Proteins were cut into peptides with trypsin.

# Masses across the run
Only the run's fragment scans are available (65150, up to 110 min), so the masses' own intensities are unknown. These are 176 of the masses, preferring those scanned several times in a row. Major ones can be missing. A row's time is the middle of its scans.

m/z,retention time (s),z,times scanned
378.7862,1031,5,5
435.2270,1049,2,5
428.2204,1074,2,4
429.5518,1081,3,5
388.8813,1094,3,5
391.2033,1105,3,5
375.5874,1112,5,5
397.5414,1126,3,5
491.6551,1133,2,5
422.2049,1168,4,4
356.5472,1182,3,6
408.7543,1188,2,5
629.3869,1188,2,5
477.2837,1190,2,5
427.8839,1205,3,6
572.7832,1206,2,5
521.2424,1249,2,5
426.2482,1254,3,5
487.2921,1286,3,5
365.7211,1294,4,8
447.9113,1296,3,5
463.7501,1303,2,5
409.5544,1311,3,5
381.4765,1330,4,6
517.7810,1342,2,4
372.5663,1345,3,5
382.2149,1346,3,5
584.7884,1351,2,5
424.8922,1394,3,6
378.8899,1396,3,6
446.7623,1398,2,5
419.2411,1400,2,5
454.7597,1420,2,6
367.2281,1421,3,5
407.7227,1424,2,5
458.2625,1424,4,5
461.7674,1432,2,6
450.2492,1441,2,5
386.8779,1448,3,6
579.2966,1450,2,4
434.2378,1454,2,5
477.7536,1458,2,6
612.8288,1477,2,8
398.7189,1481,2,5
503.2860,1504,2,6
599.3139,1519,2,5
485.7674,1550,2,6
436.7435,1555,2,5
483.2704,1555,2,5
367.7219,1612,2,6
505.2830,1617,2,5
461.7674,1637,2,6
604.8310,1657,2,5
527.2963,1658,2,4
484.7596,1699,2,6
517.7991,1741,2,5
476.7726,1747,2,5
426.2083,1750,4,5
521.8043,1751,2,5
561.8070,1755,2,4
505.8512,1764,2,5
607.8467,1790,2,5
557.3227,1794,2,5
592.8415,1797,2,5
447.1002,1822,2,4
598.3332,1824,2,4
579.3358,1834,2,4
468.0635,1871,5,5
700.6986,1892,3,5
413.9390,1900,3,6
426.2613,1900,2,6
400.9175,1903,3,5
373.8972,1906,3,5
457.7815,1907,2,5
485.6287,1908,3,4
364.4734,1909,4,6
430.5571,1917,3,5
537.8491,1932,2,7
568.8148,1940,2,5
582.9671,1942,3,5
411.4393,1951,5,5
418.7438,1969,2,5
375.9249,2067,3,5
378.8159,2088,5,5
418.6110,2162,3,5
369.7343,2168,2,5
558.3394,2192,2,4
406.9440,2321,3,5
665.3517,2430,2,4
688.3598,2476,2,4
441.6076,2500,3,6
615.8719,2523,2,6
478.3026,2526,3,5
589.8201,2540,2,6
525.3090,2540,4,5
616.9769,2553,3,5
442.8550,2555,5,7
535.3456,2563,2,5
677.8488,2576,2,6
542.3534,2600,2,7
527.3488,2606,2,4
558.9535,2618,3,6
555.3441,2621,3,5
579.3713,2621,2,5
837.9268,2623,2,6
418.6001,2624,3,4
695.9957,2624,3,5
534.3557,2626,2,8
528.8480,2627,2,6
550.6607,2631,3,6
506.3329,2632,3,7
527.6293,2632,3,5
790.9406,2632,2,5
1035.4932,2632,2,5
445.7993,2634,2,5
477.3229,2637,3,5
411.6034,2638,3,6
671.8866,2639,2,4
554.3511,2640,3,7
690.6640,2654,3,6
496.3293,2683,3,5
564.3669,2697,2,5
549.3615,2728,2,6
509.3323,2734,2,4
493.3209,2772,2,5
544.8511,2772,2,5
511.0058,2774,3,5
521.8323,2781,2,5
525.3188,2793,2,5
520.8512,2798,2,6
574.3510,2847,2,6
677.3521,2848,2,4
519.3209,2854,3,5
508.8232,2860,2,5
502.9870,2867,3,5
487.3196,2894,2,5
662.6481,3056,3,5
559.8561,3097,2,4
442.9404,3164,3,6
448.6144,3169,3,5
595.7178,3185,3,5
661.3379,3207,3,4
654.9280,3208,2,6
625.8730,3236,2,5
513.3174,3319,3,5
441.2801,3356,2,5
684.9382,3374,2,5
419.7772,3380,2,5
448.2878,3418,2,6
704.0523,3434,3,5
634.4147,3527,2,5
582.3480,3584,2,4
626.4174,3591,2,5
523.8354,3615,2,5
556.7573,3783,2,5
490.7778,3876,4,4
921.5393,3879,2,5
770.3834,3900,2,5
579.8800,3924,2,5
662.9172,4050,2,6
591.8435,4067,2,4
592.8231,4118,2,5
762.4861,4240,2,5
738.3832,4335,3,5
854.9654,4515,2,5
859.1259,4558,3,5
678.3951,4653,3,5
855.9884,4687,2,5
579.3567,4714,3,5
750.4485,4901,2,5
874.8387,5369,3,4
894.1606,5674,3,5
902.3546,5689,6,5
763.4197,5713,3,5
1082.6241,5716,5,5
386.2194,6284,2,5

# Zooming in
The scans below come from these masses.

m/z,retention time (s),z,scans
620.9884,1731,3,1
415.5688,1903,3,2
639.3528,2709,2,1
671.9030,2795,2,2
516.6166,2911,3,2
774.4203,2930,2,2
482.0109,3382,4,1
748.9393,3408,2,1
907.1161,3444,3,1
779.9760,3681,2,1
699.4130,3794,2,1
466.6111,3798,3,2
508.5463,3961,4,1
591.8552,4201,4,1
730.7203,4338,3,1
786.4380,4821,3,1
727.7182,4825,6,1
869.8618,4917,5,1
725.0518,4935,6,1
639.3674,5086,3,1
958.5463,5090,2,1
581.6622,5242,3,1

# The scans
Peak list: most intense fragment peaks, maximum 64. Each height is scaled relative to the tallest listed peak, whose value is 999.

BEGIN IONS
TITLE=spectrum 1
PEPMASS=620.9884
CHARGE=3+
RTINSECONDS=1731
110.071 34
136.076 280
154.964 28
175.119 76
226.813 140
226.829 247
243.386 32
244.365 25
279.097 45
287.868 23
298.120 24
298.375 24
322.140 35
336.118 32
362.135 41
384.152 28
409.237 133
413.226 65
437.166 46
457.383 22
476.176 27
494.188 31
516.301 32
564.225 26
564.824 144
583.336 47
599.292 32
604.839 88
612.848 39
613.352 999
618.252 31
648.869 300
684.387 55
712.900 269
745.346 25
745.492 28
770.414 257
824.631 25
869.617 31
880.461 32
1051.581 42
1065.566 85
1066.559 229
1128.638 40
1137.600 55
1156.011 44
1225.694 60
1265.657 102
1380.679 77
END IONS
Peak assignments: 175.119 [y1+]; 413.226 [y3+]; 599.292 [y5+]; 516.301 [y6++]; 1128.638 [y7+]; 564.824 [y7++]; 1225.694 [y8+]; 613.352 [y8++]; 648.869 [y9++]; 684.387 [y10++]; 712.900 [y11++]; 770.414 [y12++]; 880.461 [y14++]; 322.140 [b3+]; 437.166 [b4+]; 494.188 [b5+]; 604.839 [y8-NH3++]; 476.176 [b5-H2O+]; 618.252 [b7-H2O+]; 279.097 [internal YD]; 336.118 [internal GYD]; 110.071 [imm(H)]; 136.076 [imm(Y)]
Match: TGYDGAAPPK[+304.2071]GETHR (99%)

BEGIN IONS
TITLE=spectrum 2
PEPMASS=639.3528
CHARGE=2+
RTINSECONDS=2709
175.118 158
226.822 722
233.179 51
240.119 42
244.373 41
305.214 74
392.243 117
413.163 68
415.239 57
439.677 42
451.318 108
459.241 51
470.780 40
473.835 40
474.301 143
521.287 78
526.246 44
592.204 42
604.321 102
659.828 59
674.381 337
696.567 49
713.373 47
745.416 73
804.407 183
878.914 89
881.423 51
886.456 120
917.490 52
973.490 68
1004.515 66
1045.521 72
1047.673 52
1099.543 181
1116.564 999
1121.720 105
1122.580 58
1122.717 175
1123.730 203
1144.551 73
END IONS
Peak assignments: 175.118 [y1+]; 474.301 [y4+]; 674.381 [y6+]; 886.456 [y8+]; 392.243 [b1+]; 604.321 [b3+]; 804.407 [b5+]; 917.490 [b6+]; 1004.515 [b7+]; 413.163 [internal PDAE]; 526.246 [internal PDAEI]; 305.214 [cleaved tag]
Match: [+304.2071]-SPDAEISVR (99%)

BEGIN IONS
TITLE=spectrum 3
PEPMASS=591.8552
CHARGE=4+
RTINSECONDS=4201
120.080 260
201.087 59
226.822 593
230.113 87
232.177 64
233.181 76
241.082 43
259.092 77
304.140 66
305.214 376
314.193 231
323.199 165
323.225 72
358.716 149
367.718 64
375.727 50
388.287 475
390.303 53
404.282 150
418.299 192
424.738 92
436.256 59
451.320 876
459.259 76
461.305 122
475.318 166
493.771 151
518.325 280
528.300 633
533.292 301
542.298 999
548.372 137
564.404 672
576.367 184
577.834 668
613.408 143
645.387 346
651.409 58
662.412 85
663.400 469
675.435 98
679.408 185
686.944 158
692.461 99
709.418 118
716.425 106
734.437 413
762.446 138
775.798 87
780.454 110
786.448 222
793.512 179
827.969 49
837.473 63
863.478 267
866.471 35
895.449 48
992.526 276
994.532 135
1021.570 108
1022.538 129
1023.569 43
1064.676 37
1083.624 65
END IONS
Peak assignments: 451.320 [y1+]; 564.404 [y2+]; 692.461 [y3+]; 793.512 [y4+]; 613.408 [y5++]; 686.944 [y6++]; 418.299 [b1+]; 475.318 [b2+]; 576.367 [b3+]; 663.400 [b4+]; 734.437 [b5+]; 863.478 [b6+]; 992.526 [b7+]; 786.448 [b9++]; 675.435 [y3-NH3+]; 645.387 [b4-H2O+]; 716.425 [b5-H2O+]; 827.969 [b10-H2O++]; 390.303 [a1+]; 548.372 [a3+]; 201.087 [internal AE]; 230.113 [internal TQ]; 241.082 [internal EE-H2O]; 259.092 [internal EE]; 662.412 [internal K[+304.2071]TQ]; 709.418 [internal EFK[+304.2071]]; 120.080 [imm(F)]; 305.214 [cleaved tag]
Match: [+304.2071]-LGTSAEEFK[+304.2071]TQLK[+304.2071] (99%)

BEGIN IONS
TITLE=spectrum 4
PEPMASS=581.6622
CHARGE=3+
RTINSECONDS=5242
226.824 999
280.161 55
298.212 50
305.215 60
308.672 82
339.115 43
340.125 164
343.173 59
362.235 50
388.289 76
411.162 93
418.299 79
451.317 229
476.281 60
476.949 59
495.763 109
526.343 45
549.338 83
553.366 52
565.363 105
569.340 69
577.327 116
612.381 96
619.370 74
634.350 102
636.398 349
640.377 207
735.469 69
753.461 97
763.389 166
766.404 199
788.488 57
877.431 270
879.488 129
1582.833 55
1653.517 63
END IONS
Peak assignments: 343.173 [y3+]; 569.340 [y5+]; 640.377 [y6+]; 753.461 [y7+]; 362.235 [b1+]; 476.281 [b2+]; 577.327 [b3+]; 634.350 [b4+]; 763.389 [b5+]; 877.431 [b6+]; 549.338 [a3+]; 298.212 [internal LLA]; 305.215 [cleaved tag]
Match: [+304.2071]-GNTGENLLALLE[-18.0106]GR (85%)

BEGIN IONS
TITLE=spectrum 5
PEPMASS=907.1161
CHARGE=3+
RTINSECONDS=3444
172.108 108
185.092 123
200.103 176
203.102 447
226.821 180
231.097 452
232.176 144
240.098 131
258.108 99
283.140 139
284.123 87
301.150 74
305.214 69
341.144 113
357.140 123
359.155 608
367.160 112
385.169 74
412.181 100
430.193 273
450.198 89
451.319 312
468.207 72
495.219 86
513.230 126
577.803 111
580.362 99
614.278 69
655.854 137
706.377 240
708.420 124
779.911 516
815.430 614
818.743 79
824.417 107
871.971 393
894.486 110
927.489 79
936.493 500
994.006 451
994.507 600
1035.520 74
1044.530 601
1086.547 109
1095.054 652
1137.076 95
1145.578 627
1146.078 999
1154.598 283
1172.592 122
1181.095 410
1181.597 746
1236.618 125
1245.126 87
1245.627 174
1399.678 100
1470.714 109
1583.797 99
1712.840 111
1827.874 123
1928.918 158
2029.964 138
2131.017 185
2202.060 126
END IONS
Peak assignments: 451.319 [y1+]; 580.362 [y2+]; 708.420 [y3+]; 894.486 [y5+]; 1154.598 [y7+]; 577.803 [y7++]; 655.854 [y8++]; 706.377 [y9++]; 779.911 [y10++]; 815.430 [y11++]; 871.971 [y12++]; 936.493 [y13++]; 994.006 [y14++]; 1044.530 [y15++]; 1095.054 [y16++]; 1145.578 [y17++]; 1181.095 [y18++]; 1245.126 [y19++]; 231.097 [b2+]; 359.155 [b3+]; 430.193 [b4+]; 927.489 [y13-H2O++]; 1035.520 [y15-H2O++]; 1086.547 [y16-NH3++]; 1172.592 [y18-NH3++]; 1236.618 [y19-NH3++]; 341.144 [b3-H2O+]; 412.181 [b4-H2O+]; 513.230 [b5-H2O+]; 614.278 [b6-H2O+]; 203.102 [a2+]; 172.108 [internal QA-CO]; 200.103 [internal QA]; 240.098 [internal EQ-H2O]; 258.108 [internal EQ]; 283.140 [internal QAT-H2O]; 301.150 [internal QAT]; 305.214 [cleaved tag]; 994.507 [y14++ 13C]; 1146.078 [y17++ 13C]; 1181.597 [y18++ 13C]; 1245.627 [y19++ 13C]
Match: TEQATTTDELAFTRPYGEQEK[+304.2071] (99%)

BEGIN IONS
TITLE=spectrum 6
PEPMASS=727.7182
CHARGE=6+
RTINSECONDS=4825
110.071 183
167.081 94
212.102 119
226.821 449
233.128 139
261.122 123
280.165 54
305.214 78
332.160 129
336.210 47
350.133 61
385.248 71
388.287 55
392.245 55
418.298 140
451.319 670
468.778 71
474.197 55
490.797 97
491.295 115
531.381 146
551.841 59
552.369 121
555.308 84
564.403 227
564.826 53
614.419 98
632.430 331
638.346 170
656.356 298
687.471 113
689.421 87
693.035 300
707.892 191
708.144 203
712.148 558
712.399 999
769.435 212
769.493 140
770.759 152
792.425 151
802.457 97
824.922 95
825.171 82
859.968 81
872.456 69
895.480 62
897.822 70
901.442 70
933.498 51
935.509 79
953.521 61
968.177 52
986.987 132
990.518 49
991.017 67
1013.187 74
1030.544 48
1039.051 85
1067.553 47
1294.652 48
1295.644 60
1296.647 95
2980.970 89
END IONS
Peak assignments: 451.319 [y1+]; 552.369 [y2+]; 689.421 [y3+]; 872.456 [y16+++]; 392.245 [b1+]; 555.308 [b2+]; 656.356 [b3+]; 769.435 [b4+]; 953.521 [b6+]; 336.210 [y3-H2O++]; 638.346 [b3-H2O+]; 935.509 [b6-H2O+]; 332.160 [internal PYA]; 350.133 [internal AYD]; 110.071 [imm(H)]; 305.214 [cleaved tag]
Match: [+304.2071]-SYTLPSLPYAYDALEPHFDK[+304.2071]QTM[+15.9949]EIHHTK[+304.2071] (90%)

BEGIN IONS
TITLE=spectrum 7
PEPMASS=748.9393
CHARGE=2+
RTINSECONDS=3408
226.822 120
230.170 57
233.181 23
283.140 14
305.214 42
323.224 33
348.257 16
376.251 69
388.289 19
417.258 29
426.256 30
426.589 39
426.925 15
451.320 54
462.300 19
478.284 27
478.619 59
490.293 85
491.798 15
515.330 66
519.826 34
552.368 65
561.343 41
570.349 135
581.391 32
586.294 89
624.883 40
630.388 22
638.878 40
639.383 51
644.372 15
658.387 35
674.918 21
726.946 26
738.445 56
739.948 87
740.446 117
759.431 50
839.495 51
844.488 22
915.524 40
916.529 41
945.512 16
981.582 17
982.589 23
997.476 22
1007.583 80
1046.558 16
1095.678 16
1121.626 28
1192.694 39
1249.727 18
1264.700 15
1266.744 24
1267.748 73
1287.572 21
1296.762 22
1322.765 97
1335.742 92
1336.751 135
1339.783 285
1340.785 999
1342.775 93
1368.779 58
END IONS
Peak assignments: 451.320 [y1+]; 552.368 [y2+]; 738.445 [y3+]; 839.495 [y4+]; 1007.583 [y6+]; 1121.626 [y7+]; 376.251 [b1+]; 490.293 [b2+]; 658.387 [b4+]; 759.431 [b5+]; 945.512 [b6+]; 1046.558 [b7+]; 348.257 [a1+]; 462.300 [a2+]; 630.388 [a4+]; 305.214 [cleaved tag]
Match: [+304.2071]-ANPATWTK[+304.2071] (99%)

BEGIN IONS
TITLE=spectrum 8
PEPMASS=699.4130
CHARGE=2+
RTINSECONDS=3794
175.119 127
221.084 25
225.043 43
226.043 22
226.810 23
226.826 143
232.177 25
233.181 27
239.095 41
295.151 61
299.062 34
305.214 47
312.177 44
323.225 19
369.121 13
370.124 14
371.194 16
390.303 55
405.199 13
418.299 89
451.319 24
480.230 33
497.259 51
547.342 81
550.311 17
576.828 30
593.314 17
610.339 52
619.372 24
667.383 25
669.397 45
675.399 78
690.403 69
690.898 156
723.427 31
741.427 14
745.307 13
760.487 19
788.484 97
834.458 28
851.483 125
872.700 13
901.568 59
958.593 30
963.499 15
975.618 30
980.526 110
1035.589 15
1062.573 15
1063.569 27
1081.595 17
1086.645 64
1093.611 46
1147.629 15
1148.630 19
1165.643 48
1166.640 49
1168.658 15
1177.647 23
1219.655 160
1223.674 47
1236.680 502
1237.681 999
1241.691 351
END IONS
Peak assignments: 175.119 [y1+]; 312.177 [y2+]; 497.259 [y4+]; 610.339 [y5+]; 723.427 [y6+]; 851.483 [y7+]; 980.526 [y8+]; 418.299 [b1+]; 547.342 [b2+]; 675.399 [b3+]; 788.484 [b4+]; 901.568 [b5+]; 958.593 [b6+]; 1086.645 [b7+]; 295.151 [y2-NH3+]; 480.230 [y4-NH3+]; 593.314 [y5-NH3+]; 834.458 [y7-NH3+]; 963.499 [y8-NH3+]; 390.303 [a1+]; 760.487 [a4+]; 690.403 [parent-H2O++]; 690.898 [parent-NH3++]; 371.194 [internal EQI]; 305.214 [cleaved tag]
Match: [+304.2071]-LEQILGQHR (99%)

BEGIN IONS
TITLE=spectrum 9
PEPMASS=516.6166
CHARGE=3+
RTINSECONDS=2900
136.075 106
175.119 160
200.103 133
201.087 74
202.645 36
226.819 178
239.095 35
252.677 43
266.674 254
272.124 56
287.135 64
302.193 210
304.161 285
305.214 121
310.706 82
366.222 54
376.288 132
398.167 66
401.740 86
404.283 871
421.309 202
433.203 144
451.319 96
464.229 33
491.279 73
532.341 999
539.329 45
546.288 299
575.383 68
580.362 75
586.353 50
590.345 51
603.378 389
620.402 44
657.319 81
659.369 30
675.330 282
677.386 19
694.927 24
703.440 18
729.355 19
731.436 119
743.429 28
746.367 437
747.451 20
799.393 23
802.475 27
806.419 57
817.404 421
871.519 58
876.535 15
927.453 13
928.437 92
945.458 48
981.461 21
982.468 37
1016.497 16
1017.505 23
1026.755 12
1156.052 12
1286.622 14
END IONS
Peak assignments: 175.119 [y1+]; 304.161 [y2+]; 433.203 [y3+]; 546.288 [y4+]; 675.330 [y5+]; 746.367 [y6+]; 817.404 [y7+]; 945.458 [y8+]; 1016.497 [y9+]; 404.283 [b1+]; 532.341 [b2+]; 603.378 [b3+]; 731.436 [b4+]; 802.475 [b5+]; 287.135 [y2-NH3+]; 657.319 [y5-H2O+]; 799.393 [y7-H2O+]; 927.453 [y8-H2O+]; 928.437 [y8-NH3+]; 464.229 [y8-H2O++]; 586.353 [b3-NH3+]; 376.288 [a1+]; 575.383 [a3+]; 703.440 [a4+]; 200.103 [internal QA]; 201.087 [internal AE]; 272.124 [internal AAE]; 305.214 [cleaved tag]
Match: [+304.2071]-VQAQAAELEER (99%)

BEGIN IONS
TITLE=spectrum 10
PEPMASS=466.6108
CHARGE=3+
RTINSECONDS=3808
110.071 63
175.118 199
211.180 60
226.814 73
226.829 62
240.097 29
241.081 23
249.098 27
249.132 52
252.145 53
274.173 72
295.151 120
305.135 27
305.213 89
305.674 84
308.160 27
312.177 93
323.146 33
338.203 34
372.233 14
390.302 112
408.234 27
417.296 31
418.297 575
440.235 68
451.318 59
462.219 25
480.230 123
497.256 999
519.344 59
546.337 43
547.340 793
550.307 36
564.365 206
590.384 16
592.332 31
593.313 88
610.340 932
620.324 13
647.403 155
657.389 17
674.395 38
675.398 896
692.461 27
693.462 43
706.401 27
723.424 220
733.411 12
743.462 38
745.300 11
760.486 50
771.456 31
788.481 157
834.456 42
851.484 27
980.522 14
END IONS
The same neutral mass as scan 8, in a different charge state and at about the same time. Shared peaks include scan 8's b4+, y1+, y2+, y4+, y5+, y6+, y7+ and y8+.
Peak assignments: 175.118 [y1+]; 312.177 [y2+]; 440.235 [y3+]; 497.256 [y4+]; 249.132 [y4++]; 610.340 [y5+]; 305.674 [y5++]; 723.424 [y6+]; 851.484 [y7+]; 980.522 [y8+]; 418.297 [b1+]; 547.340 [b2+]; 675.398 [b3+]; 788.481 [b4+]; 295.151 [y2-NH3+]; 480.230 [y4-NH3+]; 593.313 [y5-NH3+]; 706.401 [y6-NH3+]; 834.456 [y7-NH3+]; 657.389 [b3-H2O+]; 771.456 [b4-NH3+]; 390.302 [a1+]; 519.344 [a2+]; 647.403 [a3+]; 760.486 [a4+]; 323.146 [internal GQH]; 110.071 [imm(H)]; 305.213 [cleaved tag]
Match: [+304.2071]-LEQILGQHR (99%)

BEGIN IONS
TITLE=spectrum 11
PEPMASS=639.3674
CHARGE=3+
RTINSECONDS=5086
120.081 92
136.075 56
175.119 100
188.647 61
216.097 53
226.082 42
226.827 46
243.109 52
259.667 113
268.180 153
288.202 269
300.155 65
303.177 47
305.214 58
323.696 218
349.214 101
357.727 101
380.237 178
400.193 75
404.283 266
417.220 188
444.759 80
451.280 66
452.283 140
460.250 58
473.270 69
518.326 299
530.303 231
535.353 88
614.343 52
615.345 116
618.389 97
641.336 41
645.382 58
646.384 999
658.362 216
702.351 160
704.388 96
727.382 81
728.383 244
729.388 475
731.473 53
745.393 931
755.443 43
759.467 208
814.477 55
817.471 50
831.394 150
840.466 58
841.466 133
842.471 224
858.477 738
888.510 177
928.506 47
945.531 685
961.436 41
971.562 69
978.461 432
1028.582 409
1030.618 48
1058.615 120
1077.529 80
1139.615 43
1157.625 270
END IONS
Peak assignments: 175.119 [y1+]; 303.177 [y2+]; 417.220 [y3+]; 530.303 [y4+]; 658.362 [y5+]; 745.393 [y6+]; 858.477 [y7+]; 971.562 [y8+]; 1028.582 [y9+]; 1157.625 [y10+]; 404.283 [b1+]; 518.326 [b2+]; 646.384 [b3+]; 759.467 [b4+]; 888.510 [b5+]; 945.531 [b6+]; 1058.615 [b7+]; 400.193 [y3-NH3+]; 641.336 [y5-NH3+]; 727.382 [y6-H2O+]; 840.466 [y7-H2O+]; 1139.615 [y10-H2O+]; 928.506 [b6-NH3+]; 618.389 [a3+]; 731.473 [a4+]; 1030.618 [a7+]; 216.097 [internal SQ]; 243.109 [internal NQ]; 300.155 [internal LEG]; 305.214 [cleaved tag]
Match: [+304.2071]-VNQLEGIISQINQR (99%)
Further peaks fit a co-eluting peptide: [+304.2071]-FYNLVFENQGDLR, 3+, precursor 640.34. Ions: 288.202 [y2+]; 460.250 [y4+]; 615.345 [b2+]; 702.351 [y6+]; 729.388 [b3+]; 831.394 [y7+]; 842.471 [b4+]; 978.461 [y8+]; 1077.529 [y9+]

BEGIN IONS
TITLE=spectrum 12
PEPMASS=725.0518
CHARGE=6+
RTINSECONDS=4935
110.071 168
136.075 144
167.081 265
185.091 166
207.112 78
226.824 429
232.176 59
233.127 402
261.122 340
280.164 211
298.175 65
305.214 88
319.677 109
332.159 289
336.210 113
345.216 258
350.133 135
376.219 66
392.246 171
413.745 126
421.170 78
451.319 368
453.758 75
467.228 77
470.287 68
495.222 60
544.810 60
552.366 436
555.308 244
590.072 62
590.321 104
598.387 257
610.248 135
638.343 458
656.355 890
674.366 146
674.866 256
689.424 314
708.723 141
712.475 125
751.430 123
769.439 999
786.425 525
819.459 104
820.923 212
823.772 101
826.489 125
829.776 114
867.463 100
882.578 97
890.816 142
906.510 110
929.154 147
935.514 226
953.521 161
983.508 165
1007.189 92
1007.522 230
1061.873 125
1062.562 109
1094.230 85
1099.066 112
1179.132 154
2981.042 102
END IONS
Relative to scan 6, this peptide measures about 16.00 Da lighter. Shared peaks include scan 6's b1+, b2+, b3+, b4+, b6+, y1+, y2+ and y3+.
Peak assignments: 451.319 [y1+]; 552.366 [y2+]; 689.424 [y3+]; 345.216 [y3++]; 826.489 [y4+]; 413.745 [y4++]; 470.287 [y5++]; 1179.132 [y14++]; 786.425 [y14+++]; 890.816 [y17+++]; 929.154 [y18+++]; 983.508 [y19+++]; 1007.189 [y20+++]; 392.246 [b1+]; 555.308 [b2+]; 656.355 [b3+]; 769.439 [b4+]; 953.521 [b6+]; 336.210 [y3-H2O++]; 638.343 [b3-H2O+]; 751.430 [b4-H2O+]; 935.514 [b6-H2O+]; 167.081 [internal PS-H2O]; 185.091 [internal PS]; 233.127 [internal PY-CO]; 261.122 [internal PY]; 280.164 [internal LPS-H2O]; 298.175 [internal LPS]; 332.159 [internal PYA]; 350.133 [internal AYD]; 421.170 [internal AYDA]; 495.222 [internal PYAY]; 610.248 [internal PYAYD]; 110.071 [imm(H)]; 136.075 [imm(Y)]; 305.214 [cleaved tag]; 1007.522 [y20+++ 13C]
Match: [+304.2071]-SYTLPSLPYAYDALEPHFDK[+304.2071]QTMEIHHTK[+304.2071] (99%)

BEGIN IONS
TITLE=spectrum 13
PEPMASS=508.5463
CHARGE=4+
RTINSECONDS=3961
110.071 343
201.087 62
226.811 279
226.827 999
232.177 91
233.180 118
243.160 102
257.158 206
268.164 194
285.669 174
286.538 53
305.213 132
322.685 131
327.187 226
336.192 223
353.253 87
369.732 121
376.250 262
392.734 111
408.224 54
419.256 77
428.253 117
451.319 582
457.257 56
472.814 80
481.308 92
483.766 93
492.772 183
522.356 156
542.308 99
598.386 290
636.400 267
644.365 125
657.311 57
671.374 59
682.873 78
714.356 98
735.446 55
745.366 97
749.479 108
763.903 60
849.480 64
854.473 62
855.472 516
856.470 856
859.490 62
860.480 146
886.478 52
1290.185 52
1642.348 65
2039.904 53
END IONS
Peak assignments: 451.319 [y1+]; 598.386 [y2+]; 735.446 [y3+]; 849.480 [y4+]; 376.250 [b1+]; 257.158 [b2++]; 285.669 [b3++]; 671.374 [b4+]; 336.192 [b4++]; 392.734 [b5++]; 428.253 [b6++]; 492.772 [b7++]; 542.308 [b8++]; 327.187 [b4-H2O++]; 483.766 [b7-H2O++]; 110.071 [imm(H)]; 305.213 [cleaved tag]
Match: [+304.2071]-AHGTIAEVVNHFK[+304.2071] (99%)

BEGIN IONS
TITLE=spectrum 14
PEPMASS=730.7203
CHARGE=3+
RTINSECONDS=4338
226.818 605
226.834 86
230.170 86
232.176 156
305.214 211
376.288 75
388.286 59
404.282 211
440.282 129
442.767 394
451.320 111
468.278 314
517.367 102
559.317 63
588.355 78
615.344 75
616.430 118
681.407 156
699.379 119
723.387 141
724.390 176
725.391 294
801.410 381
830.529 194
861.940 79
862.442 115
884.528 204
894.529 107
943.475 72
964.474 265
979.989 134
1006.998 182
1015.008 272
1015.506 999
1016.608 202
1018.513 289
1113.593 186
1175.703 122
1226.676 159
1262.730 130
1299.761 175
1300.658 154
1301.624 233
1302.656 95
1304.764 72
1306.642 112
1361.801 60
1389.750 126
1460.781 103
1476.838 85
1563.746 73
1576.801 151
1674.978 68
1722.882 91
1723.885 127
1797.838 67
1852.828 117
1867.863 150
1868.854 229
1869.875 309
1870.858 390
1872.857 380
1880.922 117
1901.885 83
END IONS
Peak assignments: 884.528 [y4+]; 442.767 [y4++]; 1113.593 [y6+]; 1226.676 [y7+]; 1389.750 [y8+]; 1460.781 [y9+]; 1722.882 [y11+]; 861.940 [y11++]; 468.278 [b1+]; 615.344 [b2+]; 801.410 [b4+]; 964.474 [b5+]; 1306.642 [b8+]; 440.282 [a1+]; 305.214 [cleaved tag]; 862.442 [y11++ 13C]; 1723.885 [y11+ 13C]
Match: [+304.2071]-YFDAYLNDYK[+304.2071]NR (99%)
Further peaks fit a co-eluting peptide: [+304.2071]-VLVVDVSPETQLK[+304.2071]R, 3+, precursor 731.11. Ions: 517.367 [b2+]; 830.529 [b5+]; 1175.703 [y7+]; 1361.801 [y9+]; 1476.838 [y10+]; 1674.978 [y12+]

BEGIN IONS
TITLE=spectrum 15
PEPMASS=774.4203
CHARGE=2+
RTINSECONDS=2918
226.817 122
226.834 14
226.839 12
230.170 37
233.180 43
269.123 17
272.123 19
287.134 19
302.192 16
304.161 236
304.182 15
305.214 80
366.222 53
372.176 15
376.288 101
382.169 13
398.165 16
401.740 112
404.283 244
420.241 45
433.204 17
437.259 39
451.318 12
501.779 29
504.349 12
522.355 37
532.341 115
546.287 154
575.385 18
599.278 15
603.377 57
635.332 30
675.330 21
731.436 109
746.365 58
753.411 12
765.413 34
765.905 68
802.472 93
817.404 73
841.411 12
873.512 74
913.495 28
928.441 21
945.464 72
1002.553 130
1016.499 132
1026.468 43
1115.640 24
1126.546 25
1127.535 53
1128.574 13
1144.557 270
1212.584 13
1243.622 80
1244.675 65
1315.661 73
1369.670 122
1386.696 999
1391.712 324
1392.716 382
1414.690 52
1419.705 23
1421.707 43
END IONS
Same neutral mass as scan 9, in a different charge state and at about the same time. The peaks in common include scan 9's y2+, y3+, y4+, y5+, y6+, y7+, y8+ and y9+.
Peak assignments: 304.161 [y2+]; 433.204 [y3+]; 546.287 [y4+]; 675.330 [y5+]; 746.365 [y6+]; 817.404 [y7+]; 945.464 [y8+]; 1016.499 [y9+]; 1144.557 [y10+]; 404.283 [b1+]; 532.341 [b2+]; 603.377 [b3+]; 731.436 [b4+]; 802.472 [b5+]; 873.512 [b6+]; 1002.553 [b7+]; 1115.640 [b8+]; 1244.675 [b9+]; 287.134 [y2-NH3+]; 928.441 [y8-NH3+]; 1126.546 [y10-H2O+]; 1127.535 [y10-NH3+]; 376.288 [a1+]; 504.349 [a2+]; 575.385 [a3+]; 765.413 [parent-H2O++]; 765.905 [parent-NH3++]; 272.123 [internal AAE]; 372.176 [internal ELE]; 305.214 [cleaved tag]
Match: [+304.2071]-VQAQAAELEER (99%)

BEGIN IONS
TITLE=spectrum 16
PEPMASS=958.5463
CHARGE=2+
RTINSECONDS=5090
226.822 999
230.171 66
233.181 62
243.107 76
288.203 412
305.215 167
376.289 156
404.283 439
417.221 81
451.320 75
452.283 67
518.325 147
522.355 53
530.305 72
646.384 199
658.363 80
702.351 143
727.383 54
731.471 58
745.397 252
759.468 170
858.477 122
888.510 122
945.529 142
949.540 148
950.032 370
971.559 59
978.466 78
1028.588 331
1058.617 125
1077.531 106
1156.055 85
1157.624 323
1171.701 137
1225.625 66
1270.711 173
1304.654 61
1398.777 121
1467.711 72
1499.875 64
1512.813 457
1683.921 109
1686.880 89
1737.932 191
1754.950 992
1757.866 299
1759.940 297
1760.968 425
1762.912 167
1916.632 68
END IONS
Same neutral mass as scan 11, at another charge and at about the same time. Shared peaks include scan 11's y3+, y4+, y5+, y6+, y7+, y8+, y9+ and y10+.
Peak assignments: 417.221 [y3+]; 530.305 [y4+]; 658.363 [y5+]; 745.397 [y6+]; 858.477 [y7+]; 971.559 [y8+]; 1028.588 [y9+]; 1157.624 [y10+]; 1270.711 [y11+]; 1398.777 [y12+]; 1512.813 [y13+]; 404.283 [b1+]; 518.325 [b2+]; 646.384 [b3+]; 759.468 [b4+]; 888.510 [b5+]; 945.529 [b6+]; 1058.617 [b7+]; 1171.701 [b8+]; 1499.875 [b11+]; 727.383 [y6-H2O+]; 376.289 [a1+]; 731.471 [a4+]; 949.540 [parent-H2O++]; 950.032 [parent-NH3++]; 243.107 [internal NQ]; 305.215 [cleaved tag]
Match: [+304.2071]-VNQLEGIISQINQR (99%)

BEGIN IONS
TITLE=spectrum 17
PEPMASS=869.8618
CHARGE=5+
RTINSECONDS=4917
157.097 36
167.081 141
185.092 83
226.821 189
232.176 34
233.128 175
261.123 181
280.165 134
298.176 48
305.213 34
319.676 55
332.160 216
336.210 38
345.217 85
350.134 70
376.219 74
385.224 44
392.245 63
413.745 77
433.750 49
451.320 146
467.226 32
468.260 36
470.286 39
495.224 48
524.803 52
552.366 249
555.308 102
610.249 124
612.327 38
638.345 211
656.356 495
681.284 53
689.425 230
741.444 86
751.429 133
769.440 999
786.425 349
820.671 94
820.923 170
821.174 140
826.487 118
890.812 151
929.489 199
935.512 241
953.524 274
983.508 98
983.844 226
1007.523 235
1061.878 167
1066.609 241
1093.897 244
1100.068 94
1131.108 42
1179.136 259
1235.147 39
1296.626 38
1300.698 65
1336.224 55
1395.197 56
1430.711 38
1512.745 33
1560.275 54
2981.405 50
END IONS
Same neutral mass as scan 12, at another charge and at about the same time. Recurring here: that scan's y3++, y4+, y4++, y5++, y14++, y14+++, y17+++ and y19+++.
Peak assignments: 451.320 [y1+]; 552.366 [y2+]; 689.425 [y3+]; 345.217 [y3++]; 826.487 [y4+]; 413.745 [y4++]; 470.286 [y5++]; 1300.698 [y8+]; 1179.136 [y14++]; 786.425 [y14+++]; 890.812 [y17+++]; 983.508 [y19+++]; 1093.897 [y22+++]; 392.245 [b1+]; 555.308 [b2+]; 656.356 [b3+]; 769.440 [b4+]; 953.524 [b6+]; 1066.609 [b7+]; 336.210 [y3-H2O++]; 1235.147 [y15-NH3++]; 638.345 [b3-H2O+]; 751.429 [b4-H2O+]; 935.512 [b6-H2O+]; 741.444 [a4+]; 157.097 [internal PS-CO]; 167.081 [internal PS-H2O]; 185.092 [internal PS]; 233.128 [internal PY-CO]; 261.123 [internal PY]; 280.165 [internal LPS-H2O]; 298.176 [internal LPS]; 332.160 [internal PYA]; 350.134 [internal AYD]; 495.224 [internal PYAY]; 610.249 [internal PYAYD]; 681.284 [internal PYAYDA]; 305.213 [cleaved tag]; 983.844 [y19+++ 13C]
Match: [+304.2071]-SYTLPSLPYAYDALEPHFDK[+304.2071]QTMEIHHTK[+304.2071] (99%)

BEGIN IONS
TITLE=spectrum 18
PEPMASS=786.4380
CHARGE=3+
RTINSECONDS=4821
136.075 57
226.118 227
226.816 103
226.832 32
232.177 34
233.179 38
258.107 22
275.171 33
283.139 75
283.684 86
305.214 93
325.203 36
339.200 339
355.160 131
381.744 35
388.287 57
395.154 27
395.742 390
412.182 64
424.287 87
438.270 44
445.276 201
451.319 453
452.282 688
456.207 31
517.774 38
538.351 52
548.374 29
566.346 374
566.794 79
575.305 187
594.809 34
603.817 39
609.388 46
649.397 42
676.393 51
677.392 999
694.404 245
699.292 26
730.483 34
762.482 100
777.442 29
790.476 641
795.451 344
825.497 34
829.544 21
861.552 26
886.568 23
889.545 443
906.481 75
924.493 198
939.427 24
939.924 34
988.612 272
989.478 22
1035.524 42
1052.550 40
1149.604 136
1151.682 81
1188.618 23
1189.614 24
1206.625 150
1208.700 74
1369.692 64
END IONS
Peak assignments: 451.319 [y1+]; 566.346 [y2+]; 694.404 [y3+]; 795.451 [y4+]; 924.493 [y5+]; 1052.550 [y6+]; 1149.604 [y7+]; 575.305 [y7++]; 1206.625 [y8+]; 603.817 [y8++]; 1369.692 [y9+]; 452.282 [b1+]; 677.392 [b3+]; 790.476 [b4+]; 889.545 [b5+]; 988.612 [b6+]; 1151.682 [b7+]; 1208.700 [b8+]; 676.393 [y3-H2O+]; 777.442 [y4-H2O+]; 906.481 [y5-H2O+]; 1035.524 [y6-NH3+]; 517.774 [y6-H2O++]; 566.794 [y7-NH3++]; 1188.618 [y8-H2O+]; 594.809 [y8-H2O++]; 424.287 [a1+]; 649.397 [a3+]; 762.482 [a4+]; 861.552 [a5+]; 226.118 [internal PQ]; 258.107 [internal QE]; 283.139 [internal GPQ]; 339.200 [internal PQI]; 355.160 [internal PQE]; 412.182 [internal GPQE]; 438.270 [internal PQIV]; 456.207 [internal PQET]; 699.292 [internal PQETQD]; 136.075 [imm(Y)]; 305.214 [cleaved tag]; 1189.614 [y8-H2O+ 13C]
Match: [+304.2071]-FPQIVVYGPQETQDK[+304.2071] (99%)

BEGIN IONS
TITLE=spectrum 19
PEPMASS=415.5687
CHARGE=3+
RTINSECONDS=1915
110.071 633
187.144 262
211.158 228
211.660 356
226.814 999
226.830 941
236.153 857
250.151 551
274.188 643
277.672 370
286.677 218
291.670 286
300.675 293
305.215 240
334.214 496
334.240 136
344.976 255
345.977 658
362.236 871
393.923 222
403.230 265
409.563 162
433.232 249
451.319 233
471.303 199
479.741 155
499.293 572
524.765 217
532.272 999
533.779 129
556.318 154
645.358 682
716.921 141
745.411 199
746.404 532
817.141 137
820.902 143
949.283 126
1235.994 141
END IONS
Peak assignments: 274.188 [y2+]; 403.230 [y3+]; 532.272 [y4+]; 645.358 [y5+]; 746.404 [y6+]; 362.236 [b1+]; 499.293 [b2+]; 250.151 [b2++]; 300.675 [b3++]; 433.232 [y7-H2O++]; 291.670 [b3-H2O++]; 334.240 [a1+]; 471.303 [a2+]; 409.563 [parent-H2O+++]; 110.071 [imm(H)]; 305.215 [cleaved tag]
Match: [+304.2071]-GHTIQ[+0.9840]EVR (99%)

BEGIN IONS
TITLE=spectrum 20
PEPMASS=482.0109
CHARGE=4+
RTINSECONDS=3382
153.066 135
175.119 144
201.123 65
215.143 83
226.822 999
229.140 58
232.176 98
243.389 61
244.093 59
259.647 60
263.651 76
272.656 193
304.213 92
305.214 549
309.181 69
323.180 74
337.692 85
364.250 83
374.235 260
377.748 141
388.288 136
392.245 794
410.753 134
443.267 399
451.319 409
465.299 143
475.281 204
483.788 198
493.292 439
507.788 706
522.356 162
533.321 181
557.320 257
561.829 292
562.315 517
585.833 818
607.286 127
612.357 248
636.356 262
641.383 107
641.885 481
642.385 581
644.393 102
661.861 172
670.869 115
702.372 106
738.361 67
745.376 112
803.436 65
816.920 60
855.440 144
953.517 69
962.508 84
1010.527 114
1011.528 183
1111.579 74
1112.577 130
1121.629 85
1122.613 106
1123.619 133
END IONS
Peak assignments: none made
Match: none found

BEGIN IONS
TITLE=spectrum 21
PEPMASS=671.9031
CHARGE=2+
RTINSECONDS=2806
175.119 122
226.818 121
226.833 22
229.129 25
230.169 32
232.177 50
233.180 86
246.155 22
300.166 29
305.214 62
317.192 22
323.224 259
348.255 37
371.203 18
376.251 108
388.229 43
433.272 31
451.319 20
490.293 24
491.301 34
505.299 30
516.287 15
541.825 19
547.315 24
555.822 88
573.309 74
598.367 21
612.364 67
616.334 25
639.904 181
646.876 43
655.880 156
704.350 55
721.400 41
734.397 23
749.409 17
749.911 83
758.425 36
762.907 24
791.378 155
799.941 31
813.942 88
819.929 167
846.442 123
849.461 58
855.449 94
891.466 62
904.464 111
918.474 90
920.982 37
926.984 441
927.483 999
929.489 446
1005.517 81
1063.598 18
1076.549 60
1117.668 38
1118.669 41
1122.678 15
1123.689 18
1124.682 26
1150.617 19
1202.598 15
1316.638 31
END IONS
Peak assignments: none made
Match: no confident match

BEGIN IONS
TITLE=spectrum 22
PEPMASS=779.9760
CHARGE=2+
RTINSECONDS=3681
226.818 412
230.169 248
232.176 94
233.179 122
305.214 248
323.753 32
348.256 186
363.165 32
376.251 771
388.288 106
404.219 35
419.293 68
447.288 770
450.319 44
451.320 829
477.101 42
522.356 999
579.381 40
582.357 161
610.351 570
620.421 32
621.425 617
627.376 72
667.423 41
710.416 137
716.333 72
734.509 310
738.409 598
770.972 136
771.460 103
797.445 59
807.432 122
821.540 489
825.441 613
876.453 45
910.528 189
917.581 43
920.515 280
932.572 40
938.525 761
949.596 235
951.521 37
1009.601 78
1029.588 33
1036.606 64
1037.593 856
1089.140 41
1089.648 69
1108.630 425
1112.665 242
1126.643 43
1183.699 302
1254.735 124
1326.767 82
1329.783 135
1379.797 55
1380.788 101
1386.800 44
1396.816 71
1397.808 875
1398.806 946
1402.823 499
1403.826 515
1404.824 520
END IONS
Peak assignments: 451.320 [y1+]; 522.356 [y2+]; 621.425 [y3+]; 734.509 [y4+]; 821.540 [y5+]; 949.596 [y6+]; 1112.665 [y7+]; 1183.699 [y8+]; 376.251 [b1+]; 447.288 [b2+]; 610.351 [b3+]; 738.409 [b4+]; 825.441 [b5+]; 938.525 [b6+]; 1037.593 [b7+]; 1108.630 [b8+]; 932.572 [y6-NH3+]; 807.432 [b5-H2O+]; 920.515 [b6-H2O+]; 348.256 [a1+]; 419.293 [a2+]; 582.357 [a3+]; 710.416 [a4+]; 797.445 [a5+]; 910.528 [a6+]; 1009.601 [a7+]; 770.972 [parent-H2O++]; 771.460 [parent-NH3++]; 363.165 [internal AYQ]; 305.214 [cleaved tag]
Match: [+304.2071]-AAYQSLVAK[+304.2071] (99%)

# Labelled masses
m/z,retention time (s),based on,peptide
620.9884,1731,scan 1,TGYDGAAPPK[+304.2071]GETHR
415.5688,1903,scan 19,[+304.2071]-GHTIQ[+0.9840]EVR
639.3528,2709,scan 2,[+304.2071]-SPDAEISVR
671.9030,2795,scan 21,not assigned
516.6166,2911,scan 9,[+304.2071]-VQAQAAELEER
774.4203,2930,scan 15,[+304.2071]-VQAQAAELEER
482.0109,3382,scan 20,not assigned
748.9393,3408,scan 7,[+304.2071]-ANPATWTK[+304.2071]
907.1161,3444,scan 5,TEQATTTDELAFTRPYGEQEK[+304.2071]
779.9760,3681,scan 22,[+304.2071]-AAYQSLVAK[+304.2071]
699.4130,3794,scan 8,[+304.2071]-LEQILGQHR
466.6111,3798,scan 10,[+304.2071]-LEQILGQHR
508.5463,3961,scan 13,[+304.2071]-AHGTIAEVVNHFK[+304.2071]
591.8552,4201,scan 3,[+304.2071]-LGTSAEEFK[+304.2071]TQLK[+304.2071]
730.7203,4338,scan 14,[+304.2071]-YFDAYLNDYK[+304.2071]NR
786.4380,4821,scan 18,[+304.2071]-FPQIVVYGPQETQDK[+304.2071]
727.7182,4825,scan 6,[+304.2071]-SYTLPSLPYAYDALEPHFDK[+304.2071]QTM[+15.9949]EIHHTK[+304.2071]
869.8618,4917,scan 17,[+304.2071]-SYTLPSLPYAYDALEPHFDK[+304.2071]QTMEIHHTK[+304.2071]
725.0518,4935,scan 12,[+304.2071]-SYTLPSLPYAYDALEPHFDK[+304.2071]QTMEIHHTK[+304.2071]
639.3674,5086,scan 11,[+304.2071]-VNQLEGIISQINQR
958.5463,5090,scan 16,[+304.2071]-VNQLEGIISQINQR
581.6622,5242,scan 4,[+304.2071]-GNTGENLLALLE[-18.0106]GR